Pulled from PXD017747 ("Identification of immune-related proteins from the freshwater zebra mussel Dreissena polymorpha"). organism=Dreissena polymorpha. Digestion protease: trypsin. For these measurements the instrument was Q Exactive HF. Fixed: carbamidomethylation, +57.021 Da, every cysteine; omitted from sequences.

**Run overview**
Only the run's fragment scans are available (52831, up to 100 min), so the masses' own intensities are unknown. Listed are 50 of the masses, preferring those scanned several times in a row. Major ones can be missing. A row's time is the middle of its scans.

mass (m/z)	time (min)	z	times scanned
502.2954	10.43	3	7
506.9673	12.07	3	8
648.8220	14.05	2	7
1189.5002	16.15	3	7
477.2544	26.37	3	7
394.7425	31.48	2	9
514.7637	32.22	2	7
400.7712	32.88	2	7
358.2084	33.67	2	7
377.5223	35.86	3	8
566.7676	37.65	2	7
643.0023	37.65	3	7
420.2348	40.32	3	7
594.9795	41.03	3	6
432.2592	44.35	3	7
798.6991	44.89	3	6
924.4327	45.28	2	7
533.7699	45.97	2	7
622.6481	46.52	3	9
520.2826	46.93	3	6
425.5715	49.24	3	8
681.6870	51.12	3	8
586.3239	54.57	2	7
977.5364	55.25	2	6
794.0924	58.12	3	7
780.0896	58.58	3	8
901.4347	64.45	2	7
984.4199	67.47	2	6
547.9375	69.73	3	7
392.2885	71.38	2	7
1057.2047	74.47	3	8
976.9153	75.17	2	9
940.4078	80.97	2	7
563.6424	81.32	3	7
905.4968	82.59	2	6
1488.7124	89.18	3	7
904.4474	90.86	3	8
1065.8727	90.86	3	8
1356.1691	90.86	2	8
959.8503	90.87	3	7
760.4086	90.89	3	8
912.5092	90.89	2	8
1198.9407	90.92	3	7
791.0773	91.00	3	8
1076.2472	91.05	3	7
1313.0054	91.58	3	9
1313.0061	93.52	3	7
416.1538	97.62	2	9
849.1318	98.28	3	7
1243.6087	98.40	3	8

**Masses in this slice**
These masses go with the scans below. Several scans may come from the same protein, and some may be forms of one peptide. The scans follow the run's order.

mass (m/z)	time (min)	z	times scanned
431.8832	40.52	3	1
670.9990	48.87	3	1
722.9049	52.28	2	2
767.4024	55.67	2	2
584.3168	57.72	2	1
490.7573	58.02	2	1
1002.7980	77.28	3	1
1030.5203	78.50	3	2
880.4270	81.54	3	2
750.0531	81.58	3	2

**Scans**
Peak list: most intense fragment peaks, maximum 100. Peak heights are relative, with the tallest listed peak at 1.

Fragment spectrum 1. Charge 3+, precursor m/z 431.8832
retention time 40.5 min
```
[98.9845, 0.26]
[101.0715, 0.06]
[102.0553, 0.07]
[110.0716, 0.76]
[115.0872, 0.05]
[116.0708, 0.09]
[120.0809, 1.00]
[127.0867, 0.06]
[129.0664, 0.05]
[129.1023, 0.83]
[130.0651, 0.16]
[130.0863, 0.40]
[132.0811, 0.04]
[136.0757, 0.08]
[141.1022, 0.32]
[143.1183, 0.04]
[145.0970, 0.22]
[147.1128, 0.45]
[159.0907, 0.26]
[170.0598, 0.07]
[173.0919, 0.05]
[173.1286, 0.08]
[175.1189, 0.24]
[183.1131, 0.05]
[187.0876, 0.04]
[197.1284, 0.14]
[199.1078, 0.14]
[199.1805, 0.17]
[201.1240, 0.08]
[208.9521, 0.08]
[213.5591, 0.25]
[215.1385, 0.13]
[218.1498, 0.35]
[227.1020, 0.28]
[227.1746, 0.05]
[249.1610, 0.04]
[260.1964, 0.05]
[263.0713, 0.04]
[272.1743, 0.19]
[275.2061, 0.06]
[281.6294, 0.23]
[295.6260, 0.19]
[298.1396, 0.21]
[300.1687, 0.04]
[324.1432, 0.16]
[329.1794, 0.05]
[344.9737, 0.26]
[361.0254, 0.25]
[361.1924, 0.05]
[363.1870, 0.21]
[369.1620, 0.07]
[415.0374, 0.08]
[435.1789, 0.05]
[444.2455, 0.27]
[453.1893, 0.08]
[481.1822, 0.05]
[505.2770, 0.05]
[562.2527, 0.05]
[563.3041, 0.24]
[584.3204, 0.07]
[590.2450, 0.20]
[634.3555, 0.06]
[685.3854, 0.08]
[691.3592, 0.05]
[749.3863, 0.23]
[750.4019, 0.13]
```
Best match: HWEHFLPEAK
ID confidence: confident, 99%
Lower-ranked matches: -
From: Sorting nexin-2 (DPMN_100729, A0A9D4LGF3)
Marked peaks:
mz,ion
102.06,immonium E
110.07,immonium H
120.08,immonium F
129.10,y1-H2O
130.09,y1-NH3
147.11,y1
159.09,immonium W
201.12,y2-NH3
218.15,y2
227.10,b3²⁺
295.63,b4²⁺
298.14,internal PEA
324.14,b2
329.18,y3-H2O
369.16,b5²⁺
435.18,b3-H2O
444.25,y4
453.19,b3
562.25,a4
590.25,b4

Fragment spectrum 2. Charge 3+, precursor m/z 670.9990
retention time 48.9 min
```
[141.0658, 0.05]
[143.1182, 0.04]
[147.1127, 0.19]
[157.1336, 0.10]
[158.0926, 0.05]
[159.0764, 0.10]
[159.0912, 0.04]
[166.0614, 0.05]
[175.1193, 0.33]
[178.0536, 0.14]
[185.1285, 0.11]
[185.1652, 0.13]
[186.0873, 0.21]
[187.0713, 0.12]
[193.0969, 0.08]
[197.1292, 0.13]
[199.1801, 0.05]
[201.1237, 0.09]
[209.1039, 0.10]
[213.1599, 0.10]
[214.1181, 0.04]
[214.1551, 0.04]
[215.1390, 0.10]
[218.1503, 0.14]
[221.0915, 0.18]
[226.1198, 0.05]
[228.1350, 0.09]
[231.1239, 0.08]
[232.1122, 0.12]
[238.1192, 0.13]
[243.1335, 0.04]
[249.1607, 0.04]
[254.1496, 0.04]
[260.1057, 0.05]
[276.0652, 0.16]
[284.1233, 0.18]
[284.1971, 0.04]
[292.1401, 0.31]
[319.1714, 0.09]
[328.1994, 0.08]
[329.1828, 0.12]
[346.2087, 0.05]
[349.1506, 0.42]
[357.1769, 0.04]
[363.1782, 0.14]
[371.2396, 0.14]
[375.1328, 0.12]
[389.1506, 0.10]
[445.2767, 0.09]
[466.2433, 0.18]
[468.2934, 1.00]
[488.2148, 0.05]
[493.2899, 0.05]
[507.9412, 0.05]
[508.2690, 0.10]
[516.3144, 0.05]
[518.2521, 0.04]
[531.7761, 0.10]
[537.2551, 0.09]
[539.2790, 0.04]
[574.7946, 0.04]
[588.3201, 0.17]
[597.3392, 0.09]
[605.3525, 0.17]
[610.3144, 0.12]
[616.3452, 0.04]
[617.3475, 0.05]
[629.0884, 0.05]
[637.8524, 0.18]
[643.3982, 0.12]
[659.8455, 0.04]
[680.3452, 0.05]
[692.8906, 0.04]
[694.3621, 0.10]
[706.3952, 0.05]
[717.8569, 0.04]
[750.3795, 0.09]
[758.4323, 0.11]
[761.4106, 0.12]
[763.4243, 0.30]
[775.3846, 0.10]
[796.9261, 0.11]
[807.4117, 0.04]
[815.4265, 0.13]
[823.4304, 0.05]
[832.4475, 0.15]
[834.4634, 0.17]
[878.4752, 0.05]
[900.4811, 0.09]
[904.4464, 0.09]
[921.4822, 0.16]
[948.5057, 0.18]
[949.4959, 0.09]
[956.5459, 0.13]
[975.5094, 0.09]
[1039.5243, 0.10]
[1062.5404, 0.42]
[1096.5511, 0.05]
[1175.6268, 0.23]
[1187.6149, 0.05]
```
Best match: YGQIDCVINNAGTHPPVR
ID confidence: confident, 99%
Lower-ranked matches: -
From: 17-beta-hydroxysteroid dehydrogenase 14 (DPMN_013765, A0A9D4N883)
Marked peaks:
mz,ion
158.09,y1-NH3
175.12,y1
193.10,a2
221.09,b2
349.15,b3
357.18,internal QID
371.24,y3
375.13,internal DCV
389.15,internal IDC
466.24,y9-NH3²⁺
468.29,y4
488.21,internal IDCV
531.78,y10²⁺
588.32,y11²⁺
605.35,y5
637.85,y12²⁺
706.40,y6
717.86,y13²⁺
763.42,y7
775.38,y14²⁺
834.46,y8
948.51,y9
1062.54,y10
1175.63,y11

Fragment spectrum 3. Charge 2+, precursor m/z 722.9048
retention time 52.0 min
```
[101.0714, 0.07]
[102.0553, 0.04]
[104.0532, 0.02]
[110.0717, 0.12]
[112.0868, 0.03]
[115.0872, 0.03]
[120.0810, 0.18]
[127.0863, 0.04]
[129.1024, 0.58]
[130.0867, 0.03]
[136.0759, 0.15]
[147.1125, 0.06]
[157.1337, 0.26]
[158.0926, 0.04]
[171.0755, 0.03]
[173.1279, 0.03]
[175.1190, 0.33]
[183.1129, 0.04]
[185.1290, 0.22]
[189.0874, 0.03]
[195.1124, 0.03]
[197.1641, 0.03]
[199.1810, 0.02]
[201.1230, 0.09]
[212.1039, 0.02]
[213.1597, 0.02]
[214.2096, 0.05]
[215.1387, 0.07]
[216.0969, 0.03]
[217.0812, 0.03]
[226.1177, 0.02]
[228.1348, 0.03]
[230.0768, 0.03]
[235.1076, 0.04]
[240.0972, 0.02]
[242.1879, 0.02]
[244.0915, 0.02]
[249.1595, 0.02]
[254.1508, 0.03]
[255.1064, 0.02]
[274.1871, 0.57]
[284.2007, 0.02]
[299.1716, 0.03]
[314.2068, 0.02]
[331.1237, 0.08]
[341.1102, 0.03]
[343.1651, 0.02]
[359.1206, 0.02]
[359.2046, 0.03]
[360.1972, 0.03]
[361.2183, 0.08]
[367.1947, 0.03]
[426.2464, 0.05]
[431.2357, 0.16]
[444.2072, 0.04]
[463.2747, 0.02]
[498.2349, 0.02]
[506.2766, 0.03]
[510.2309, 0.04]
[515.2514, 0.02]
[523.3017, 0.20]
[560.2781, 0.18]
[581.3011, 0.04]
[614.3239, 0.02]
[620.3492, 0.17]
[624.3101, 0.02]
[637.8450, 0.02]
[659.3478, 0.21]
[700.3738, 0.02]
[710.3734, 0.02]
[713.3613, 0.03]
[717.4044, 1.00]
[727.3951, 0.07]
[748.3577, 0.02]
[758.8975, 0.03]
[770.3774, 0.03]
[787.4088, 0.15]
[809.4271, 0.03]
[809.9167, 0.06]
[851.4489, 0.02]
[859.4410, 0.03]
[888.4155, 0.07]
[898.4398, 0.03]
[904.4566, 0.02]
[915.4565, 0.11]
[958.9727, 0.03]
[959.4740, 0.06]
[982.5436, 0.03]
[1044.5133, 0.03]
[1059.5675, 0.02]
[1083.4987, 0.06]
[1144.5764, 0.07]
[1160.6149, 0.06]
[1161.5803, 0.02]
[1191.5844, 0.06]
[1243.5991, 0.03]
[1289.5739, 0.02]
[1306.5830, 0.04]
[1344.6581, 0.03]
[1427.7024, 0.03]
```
Best match: no reliable match
Seems to contain ions of: KLENDMKDFEQQVEAANR, charge 3, m/z 722.35; its peaks: y1 175.12, b2 242.19, y3 360.20, y4 431.24, y5 560.28, y6 659.35, y7 787.41, y9 1044.51

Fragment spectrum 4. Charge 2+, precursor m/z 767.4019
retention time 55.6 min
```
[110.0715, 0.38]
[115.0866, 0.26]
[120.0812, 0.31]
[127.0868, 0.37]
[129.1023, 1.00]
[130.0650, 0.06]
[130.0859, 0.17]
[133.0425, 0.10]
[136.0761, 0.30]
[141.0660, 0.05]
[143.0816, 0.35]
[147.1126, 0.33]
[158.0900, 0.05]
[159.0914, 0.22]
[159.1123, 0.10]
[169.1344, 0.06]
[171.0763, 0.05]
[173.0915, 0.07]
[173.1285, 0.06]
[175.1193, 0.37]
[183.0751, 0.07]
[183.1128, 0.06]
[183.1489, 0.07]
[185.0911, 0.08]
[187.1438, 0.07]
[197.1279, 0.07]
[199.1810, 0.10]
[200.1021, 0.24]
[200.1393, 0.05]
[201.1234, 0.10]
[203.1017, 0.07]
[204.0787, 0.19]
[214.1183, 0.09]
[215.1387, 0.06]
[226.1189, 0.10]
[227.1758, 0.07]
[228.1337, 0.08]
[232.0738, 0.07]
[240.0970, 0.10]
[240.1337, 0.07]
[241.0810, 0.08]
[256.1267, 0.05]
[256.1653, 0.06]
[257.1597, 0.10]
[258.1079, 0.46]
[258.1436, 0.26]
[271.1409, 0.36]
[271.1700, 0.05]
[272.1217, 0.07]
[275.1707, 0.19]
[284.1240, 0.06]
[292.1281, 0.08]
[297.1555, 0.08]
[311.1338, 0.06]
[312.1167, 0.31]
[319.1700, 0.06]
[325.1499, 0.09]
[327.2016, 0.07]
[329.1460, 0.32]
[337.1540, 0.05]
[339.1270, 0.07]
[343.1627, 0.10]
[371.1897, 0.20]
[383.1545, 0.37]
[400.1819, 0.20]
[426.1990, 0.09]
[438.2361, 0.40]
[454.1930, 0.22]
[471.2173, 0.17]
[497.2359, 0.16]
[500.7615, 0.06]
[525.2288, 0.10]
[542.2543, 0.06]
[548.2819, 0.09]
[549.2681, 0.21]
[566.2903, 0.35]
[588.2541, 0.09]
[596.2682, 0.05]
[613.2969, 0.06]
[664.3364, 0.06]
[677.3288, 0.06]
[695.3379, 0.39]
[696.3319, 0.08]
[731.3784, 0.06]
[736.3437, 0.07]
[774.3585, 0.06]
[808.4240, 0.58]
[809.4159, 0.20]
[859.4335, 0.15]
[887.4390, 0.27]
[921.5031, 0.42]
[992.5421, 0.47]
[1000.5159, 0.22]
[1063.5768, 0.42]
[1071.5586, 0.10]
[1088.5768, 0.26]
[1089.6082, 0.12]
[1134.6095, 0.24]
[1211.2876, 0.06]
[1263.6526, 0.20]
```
Best match: AAQEAAAIIEQYQK
ID confidence: confident, 99%
Lower-ranked matches: -
From: Band 7 domain-containing protein (DPMN_143066, A0A9D4JLC7)
Marked peaks:
mz,ion
115.09,a2
129.10,y1-H2O
130.09,y1-NH3
136.08,immonium Y
143.08,b2
147.11,y1
199.18,internal II-CO
200.10,internal AQ
214.12,internal AAA
227.18,internal II
240.10,internal QE-H2O
256.17,internal AAI
257.16,y2-H2O
258.11,internal QE
258.14,y2-NH3
271.14,b3
272.12,internal EAA
275.17,y2
292.13,internal QY
311.13,internal AQE-H2O
327.20,internal AAAI
329.15,internal AQE
343.16,internal EAAA
371.19,internal IEQ
383.15,b4-NH3
400.18,b4
438.24,y3
454.19,b5-NH3
471.22,b5
525.23,b6-NH3
542.25,b6
548.28,y4-H2O
549.27,y4-NH3
566.29,y4
596.27,b7-NH3
613.30,b7
677.33,y5-H2O
695.34,y5
808.42,y6
921.50,y7
992.54,y8
1063.58,y9
1134.61,y10
1263.65,y11

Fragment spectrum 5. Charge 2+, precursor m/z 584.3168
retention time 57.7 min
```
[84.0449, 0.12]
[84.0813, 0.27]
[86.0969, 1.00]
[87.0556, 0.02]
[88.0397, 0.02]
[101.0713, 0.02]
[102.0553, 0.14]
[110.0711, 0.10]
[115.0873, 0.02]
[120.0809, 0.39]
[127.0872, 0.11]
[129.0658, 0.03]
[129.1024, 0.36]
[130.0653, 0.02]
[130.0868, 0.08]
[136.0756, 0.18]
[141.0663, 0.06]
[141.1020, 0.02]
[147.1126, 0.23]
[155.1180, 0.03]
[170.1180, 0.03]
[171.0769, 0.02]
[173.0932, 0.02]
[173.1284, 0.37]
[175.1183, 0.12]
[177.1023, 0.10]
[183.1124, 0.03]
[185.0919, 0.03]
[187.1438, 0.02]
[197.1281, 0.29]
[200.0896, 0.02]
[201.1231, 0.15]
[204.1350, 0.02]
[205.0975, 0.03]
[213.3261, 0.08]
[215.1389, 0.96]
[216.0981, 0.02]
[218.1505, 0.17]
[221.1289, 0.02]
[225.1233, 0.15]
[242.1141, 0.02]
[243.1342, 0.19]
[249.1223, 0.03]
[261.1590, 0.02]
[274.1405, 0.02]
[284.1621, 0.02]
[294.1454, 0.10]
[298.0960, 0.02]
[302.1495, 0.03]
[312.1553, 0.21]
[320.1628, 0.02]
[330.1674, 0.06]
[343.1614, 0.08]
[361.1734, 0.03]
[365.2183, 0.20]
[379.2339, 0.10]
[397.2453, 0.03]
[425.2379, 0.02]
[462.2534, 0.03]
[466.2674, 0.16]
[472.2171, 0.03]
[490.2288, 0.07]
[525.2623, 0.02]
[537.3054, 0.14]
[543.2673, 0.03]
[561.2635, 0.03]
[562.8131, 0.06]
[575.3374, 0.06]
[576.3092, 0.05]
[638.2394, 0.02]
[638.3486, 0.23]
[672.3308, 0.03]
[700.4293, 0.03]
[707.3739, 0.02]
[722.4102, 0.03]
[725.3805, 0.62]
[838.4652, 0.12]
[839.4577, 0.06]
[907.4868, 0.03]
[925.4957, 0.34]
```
Best match: ELSLSTATFAK
ID confidence: confident, 99%
Lower-ranked matches: -
From: Sorting nexin-2 (DPMN_100729, A0A9D4LGF3)
Marked peaks:
mz,ion
84.04,immonium E-H2O
84.08,immonium K-NH3
86.10,immonium L/I
102.06,a1
120.08,immonium F
129.10,y1-H2O
130.09,y1-NH3
147.11,y1
173.09,internal TA
201.12,y2-NH3
215.14,a2
218.15,y2
221.13,internal TF-CO
225.12,b2-H2O
243.13,b2
249.12,internal TF
274.14,internal TAT
302.15,internal ATF-H2O
312.16,b3-H2O
320.16,internal ATF
330.17,b3
361.17,internal STAT
365.22,y3
425.24,b4-H2O
466.27,y4
537.31,y5
638.35,y6
707.37,y7-H2O
725.38,y7
838.47,y8
907.49,y9-H2O
925.50,y9

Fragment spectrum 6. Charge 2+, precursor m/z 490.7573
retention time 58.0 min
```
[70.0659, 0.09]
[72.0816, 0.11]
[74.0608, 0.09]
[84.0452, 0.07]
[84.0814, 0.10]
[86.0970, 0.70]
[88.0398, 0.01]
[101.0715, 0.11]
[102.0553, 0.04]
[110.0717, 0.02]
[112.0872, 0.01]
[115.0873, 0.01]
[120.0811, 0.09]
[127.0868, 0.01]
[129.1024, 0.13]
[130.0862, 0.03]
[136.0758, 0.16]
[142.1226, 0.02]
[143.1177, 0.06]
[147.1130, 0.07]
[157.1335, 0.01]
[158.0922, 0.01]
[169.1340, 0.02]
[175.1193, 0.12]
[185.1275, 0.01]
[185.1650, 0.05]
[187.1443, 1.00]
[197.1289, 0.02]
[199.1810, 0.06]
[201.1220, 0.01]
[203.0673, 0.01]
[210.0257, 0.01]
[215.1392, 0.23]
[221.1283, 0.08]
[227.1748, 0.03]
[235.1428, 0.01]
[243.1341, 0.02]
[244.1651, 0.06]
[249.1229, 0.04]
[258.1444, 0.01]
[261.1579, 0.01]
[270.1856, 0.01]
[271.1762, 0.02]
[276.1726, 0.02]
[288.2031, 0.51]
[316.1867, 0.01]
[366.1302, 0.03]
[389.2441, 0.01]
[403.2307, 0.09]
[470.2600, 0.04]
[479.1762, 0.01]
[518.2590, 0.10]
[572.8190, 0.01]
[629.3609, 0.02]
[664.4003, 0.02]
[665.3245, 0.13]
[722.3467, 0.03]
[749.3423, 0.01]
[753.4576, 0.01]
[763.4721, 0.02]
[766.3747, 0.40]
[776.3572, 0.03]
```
Best match: TLTFDDLR
ID confidence: confident, 99%
Lower-ranked matches: -
From: Band 7 domain-containing protein (DPMN_143066, A0A9D4JLC7)
Marked peaks:
mz,ion
74.06,a1
86.10,immonium L/I
88.04,immonium D
112.09,immonium R-NH3
120.08,immonium F
158.09,y1-NH3
175.12,y1
187.14,a2
197.13,b2-H2O
215.14,b2
221.13,internal TF-CO
249.12,internal TF
271.18,y2-NH3
288.20,y2
316.19,b3
403.23,y3
479.18,internal TFDD
518.26,y4
665.32,y5
749.34,y6-NH3
766.37,y6

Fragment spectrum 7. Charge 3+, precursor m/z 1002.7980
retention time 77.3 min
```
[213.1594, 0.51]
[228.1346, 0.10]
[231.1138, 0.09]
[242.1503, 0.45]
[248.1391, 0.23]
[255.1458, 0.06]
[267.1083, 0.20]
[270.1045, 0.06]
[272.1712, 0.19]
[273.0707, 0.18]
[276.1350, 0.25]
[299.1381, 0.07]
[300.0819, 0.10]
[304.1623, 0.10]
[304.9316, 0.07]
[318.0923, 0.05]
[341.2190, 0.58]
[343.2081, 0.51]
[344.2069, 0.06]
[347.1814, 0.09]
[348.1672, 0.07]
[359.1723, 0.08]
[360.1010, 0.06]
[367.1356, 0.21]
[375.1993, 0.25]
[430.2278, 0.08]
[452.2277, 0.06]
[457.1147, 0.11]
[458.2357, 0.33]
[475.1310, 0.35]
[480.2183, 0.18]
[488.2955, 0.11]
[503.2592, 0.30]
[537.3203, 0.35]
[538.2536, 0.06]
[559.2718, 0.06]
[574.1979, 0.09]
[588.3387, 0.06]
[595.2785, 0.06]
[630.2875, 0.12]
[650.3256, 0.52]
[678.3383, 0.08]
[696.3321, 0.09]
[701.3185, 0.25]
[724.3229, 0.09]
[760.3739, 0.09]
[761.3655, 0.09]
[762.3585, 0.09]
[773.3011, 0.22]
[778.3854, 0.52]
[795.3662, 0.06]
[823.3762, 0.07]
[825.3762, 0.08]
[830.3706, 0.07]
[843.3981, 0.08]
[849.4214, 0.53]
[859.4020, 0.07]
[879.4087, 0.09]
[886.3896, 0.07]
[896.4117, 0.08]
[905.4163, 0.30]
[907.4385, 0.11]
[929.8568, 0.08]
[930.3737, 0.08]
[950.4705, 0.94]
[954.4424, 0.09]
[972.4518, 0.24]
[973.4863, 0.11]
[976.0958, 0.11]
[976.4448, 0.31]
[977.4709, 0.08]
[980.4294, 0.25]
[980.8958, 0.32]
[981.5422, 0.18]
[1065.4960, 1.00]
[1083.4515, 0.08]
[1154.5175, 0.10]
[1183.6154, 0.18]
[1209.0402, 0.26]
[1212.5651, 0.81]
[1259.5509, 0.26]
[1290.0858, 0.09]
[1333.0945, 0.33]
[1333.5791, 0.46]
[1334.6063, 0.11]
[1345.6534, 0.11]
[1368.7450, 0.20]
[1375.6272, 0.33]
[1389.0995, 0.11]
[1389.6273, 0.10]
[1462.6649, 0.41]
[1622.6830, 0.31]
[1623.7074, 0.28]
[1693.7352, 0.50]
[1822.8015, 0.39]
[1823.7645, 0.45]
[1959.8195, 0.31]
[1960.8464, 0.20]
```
Best match: VLQFTGESALHEACSYFDTAQFQAER isolated at M+1
ID confidence: confident, 99%
Lower-ranked matches: -
From: Band 7 domain-containing protein (DPMN_143066, A0A9D4JLC7)
Marked peaks:
mz,ion
213.16,b2
242.15,internal LQ
248.14,internal QF-CO
267.11,internal HE
276.14,internal QF
304.16,y2
341.22,b3
375.20,y3
503.26,y4
650.33,y5
760.37,y6-H2O
761.37,y6-NH3
778.39,y6
849.42,y7
950.47,y8
980.43,y16²⁺
1065.50,y9
1183.62,b11
1209.04,y21²⁺
1212.57,y10
1259.55,y22²⁺
1333.09,y23²⁺
1375.63,y11
1462.66,y12
1622.68,y13
1693.74,y14
1959.82,y16

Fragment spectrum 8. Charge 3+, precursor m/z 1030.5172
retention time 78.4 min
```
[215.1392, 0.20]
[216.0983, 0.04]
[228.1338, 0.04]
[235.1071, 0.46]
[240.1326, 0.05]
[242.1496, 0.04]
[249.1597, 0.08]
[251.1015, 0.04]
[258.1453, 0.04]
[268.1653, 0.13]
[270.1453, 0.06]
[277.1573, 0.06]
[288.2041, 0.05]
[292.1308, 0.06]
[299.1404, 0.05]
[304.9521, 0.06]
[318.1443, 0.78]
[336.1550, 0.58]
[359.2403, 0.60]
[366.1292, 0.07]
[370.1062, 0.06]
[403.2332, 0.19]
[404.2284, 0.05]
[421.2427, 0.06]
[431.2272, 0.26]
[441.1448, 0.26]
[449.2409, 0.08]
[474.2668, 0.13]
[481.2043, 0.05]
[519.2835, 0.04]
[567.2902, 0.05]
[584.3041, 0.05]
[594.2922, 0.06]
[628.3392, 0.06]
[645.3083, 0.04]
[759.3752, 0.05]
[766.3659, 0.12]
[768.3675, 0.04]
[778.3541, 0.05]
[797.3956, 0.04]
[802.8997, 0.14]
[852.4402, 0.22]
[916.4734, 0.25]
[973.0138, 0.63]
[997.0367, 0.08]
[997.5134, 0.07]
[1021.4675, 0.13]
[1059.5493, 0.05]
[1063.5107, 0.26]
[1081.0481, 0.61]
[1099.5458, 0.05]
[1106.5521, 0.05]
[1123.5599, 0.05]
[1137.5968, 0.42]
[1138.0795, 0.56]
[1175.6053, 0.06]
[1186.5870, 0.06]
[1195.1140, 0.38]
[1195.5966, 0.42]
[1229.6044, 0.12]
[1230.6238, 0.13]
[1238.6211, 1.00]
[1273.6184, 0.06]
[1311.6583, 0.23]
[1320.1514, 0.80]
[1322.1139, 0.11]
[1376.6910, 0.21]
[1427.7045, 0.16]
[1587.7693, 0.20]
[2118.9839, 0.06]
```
Best match: YATLYSDITDLQVSNIARPAEYEDAIR isolated at M+2
ID confidence: confident, 99%
Lower-ranked matches: -
From: Band 7 domain-containing protein (DPMN_143066, A0A9D4JLC7)
Marked peaks:
mz,ion
215.14,internal TL
228.13,internal QV
235.11,b2
242.15,internal LQ
249.16,internal LY-CO
251.10,internal YS
277.16,internal LY
288.20,y2
318.14,b3-H2O
336.16,b3
359.24,y3
366.13,internal YSD
421.24,a4
431.23,b4-H2O
449.24,b4
474.27,y4
594.29,b5-H2O
759.38,y13²⁺
766.37,y6
802.90,y14²⁺
852.44,y15²⁺
916.47,y16²⁺
973.01,y17²⁺
1063.51,y9
1081.05,y19²⁺
1137.60,y20²⁺
1186.59,y21-NH3²⁺
1195.11,y21²⁺
1229.60,y22-H2O²⁺
1238.62,y22²⁺
1273.62,y11-NH3
1311.66,y23-NH3²⁺
1320.15,y23²⁺
1376.69,y24²⁺
1587.77,y14-NH3

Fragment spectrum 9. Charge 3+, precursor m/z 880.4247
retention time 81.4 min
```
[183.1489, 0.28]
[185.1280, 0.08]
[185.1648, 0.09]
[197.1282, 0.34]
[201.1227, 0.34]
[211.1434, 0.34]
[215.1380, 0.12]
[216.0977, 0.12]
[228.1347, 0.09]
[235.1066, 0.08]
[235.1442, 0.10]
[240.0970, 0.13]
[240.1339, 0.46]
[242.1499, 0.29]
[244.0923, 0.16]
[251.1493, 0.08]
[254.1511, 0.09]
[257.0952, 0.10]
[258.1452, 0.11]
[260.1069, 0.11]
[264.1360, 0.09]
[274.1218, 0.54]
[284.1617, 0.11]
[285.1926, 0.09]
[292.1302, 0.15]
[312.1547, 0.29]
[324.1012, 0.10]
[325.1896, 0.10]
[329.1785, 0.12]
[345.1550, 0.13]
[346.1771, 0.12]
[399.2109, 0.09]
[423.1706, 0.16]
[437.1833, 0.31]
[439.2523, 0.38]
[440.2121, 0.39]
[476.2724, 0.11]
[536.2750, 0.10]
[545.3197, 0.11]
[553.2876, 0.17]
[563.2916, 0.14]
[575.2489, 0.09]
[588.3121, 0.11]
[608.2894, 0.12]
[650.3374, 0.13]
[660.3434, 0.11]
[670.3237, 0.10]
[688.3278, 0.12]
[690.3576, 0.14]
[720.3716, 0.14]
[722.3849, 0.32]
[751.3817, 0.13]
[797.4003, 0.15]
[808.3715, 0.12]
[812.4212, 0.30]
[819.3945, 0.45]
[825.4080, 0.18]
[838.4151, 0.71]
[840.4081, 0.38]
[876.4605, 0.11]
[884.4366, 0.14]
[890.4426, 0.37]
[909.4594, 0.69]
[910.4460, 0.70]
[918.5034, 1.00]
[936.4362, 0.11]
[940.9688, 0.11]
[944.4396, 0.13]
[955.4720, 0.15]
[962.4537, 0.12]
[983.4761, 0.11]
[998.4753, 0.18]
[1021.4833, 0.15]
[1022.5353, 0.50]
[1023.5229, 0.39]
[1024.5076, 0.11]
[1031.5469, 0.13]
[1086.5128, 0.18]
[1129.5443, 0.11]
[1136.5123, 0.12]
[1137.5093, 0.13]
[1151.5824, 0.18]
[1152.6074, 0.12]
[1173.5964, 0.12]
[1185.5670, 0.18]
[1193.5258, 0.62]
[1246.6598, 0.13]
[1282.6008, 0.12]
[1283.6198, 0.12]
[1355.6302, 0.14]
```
Best match: unassigned
Seems to contain ions of: LCYVALDFDQEMQIASTSSSLEK, charge 3, m/z 879.08; its peaks: b2 274.12, b3 437.18, y4 476.27, y6 650.34, b6 720.37, y7 751.38, y8 838.42, y10 1022.54

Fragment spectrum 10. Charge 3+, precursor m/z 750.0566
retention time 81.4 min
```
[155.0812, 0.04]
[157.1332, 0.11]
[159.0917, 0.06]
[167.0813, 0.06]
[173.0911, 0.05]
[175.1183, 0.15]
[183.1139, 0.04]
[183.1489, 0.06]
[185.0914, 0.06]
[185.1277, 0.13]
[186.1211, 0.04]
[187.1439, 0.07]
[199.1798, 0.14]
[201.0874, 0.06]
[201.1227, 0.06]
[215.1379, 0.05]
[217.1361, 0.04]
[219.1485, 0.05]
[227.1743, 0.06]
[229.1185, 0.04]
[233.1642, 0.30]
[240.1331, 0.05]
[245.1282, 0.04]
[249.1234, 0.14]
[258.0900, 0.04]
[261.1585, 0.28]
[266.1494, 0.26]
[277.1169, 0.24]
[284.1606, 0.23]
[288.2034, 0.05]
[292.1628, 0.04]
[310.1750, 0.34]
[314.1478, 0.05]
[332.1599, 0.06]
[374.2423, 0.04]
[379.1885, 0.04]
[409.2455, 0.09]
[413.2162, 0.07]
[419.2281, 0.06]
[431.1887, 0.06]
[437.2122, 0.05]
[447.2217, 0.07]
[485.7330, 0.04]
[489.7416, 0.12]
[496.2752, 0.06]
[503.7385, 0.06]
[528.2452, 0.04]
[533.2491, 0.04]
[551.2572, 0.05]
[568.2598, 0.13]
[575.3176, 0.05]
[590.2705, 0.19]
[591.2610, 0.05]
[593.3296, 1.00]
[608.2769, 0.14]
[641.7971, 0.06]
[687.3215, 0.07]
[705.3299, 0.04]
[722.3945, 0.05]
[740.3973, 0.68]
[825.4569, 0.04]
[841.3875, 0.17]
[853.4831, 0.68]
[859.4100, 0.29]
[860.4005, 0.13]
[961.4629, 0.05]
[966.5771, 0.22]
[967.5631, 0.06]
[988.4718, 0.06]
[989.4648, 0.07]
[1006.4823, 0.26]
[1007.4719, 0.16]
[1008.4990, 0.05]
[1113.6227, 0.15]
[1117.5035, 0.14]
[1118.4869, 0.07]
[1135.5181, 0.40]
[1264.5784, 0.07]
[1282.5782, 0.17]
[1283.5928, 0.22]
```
Best match: EGLHNGPPGFEFIIFPSVYK
ID confidence: confident, 99%
Lower-ranked matches: -
From: Band 7 domain-containing protein (DPMN_143066, A0A9D4JLC7)
Marked peaks:
mz,ion
155.08,internal GP
167.08,internal PS-H2O
185.09,internal PS
199.18,internal II-CO
227.17,internal II
233.16,internal FI-CO
240.13,y4-NH3²⁺
245.13,internal FP
249.12,internal FE-CO
261.16,internal FI
266.15,internal PSV-H2O
277.12,internal FE
284.16,internal PSV
292.16,y2-H2O
310.18,y2
314.15,internal FPS-H2O
332.16,internal FPS
374.24,internal FII
409.25,y3
431.19,internal PGFE
437.21,b4
447.22,internal PSVY
496.28,y4
503.74,b10²⁺
528.25,internal PPGFE
533.25,b5-H2O
551.26,b5
568.26,b11²⁺
575.32,y5-H2O
590.27,b6-H2O
591.26,b6-NH3
593.33,y5
608.28,b6
641.80,b12²⁺
687.32,b7-H2O
705.33,b7
722.39,y6-H2O
740.40,y6
841.39,b9-H2O
853.48,y7
859.41,b9
961.46,b18-NH3²⁺
966.58,y8
988.47,b10-H2O
989.46,b10-NH3
1006.48,b10
1113.62,y9
1117.50,b11-H2O
1118.49,b11-NH3
1135.52,b11
1264.58,b12-H2O
1282.58,b12
1283.59,b12 isotope

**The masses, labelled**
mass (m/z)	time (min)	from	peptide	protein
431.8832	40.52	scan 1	HWEHFLPEAK	Sorting nexin-2 (A0A9D4LGF3)
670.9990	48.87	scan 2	YGQIDCVINNAGTHPPVR	17-beta-hydroxysteroid dehydrogenase 14 (A0A9D4N883)
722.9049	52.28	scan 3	not assigned	-
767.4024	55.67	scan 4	AAQEAAAIIEQYQK	Band 7 domain-containing protein (A0A9D4JLC7)
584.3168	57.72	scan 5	ELSLSTATFAK	Sorting nexin-2 (A0A9D4LGF3)
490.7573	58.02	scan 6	TLTFDDLR	Band 7 domain-containing protein (A0A9D4JLC7)
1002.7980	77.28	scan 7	VLQFTGESALHEACSYFDTAQFQAER isolated at M+1	Band 7 domain-containing protein (A0A9D4JLC7)
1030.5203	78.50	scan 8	YATLYSDITDLQVSNIARPAEYEDAIR isolated at M+2	Band 7 domain-containing protein (A0A9D4JLC7)
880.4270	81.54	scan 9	not assigned	-
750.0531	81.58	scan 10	EGLHNGPPGFEFIIFPSVYK	Band 7 domain-containing protein (A0A9D4JLC7)

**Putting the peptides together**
- Scans 1 and 5: 2 peptides of Sorting nexin-2 (DPMN_100729, A0A9D4LGF3). These scans cover residues 336-346 and 507-516 of its 519 residues.
- Scans 4, 6, 7, 8 and 10: 5 peptides of Band 7 domain-containing protein (DPMN_143066, A0A9D4JLC7). These scans cover residues 36-63, 103-128, 143-169 and 221-234 of its 285 residues.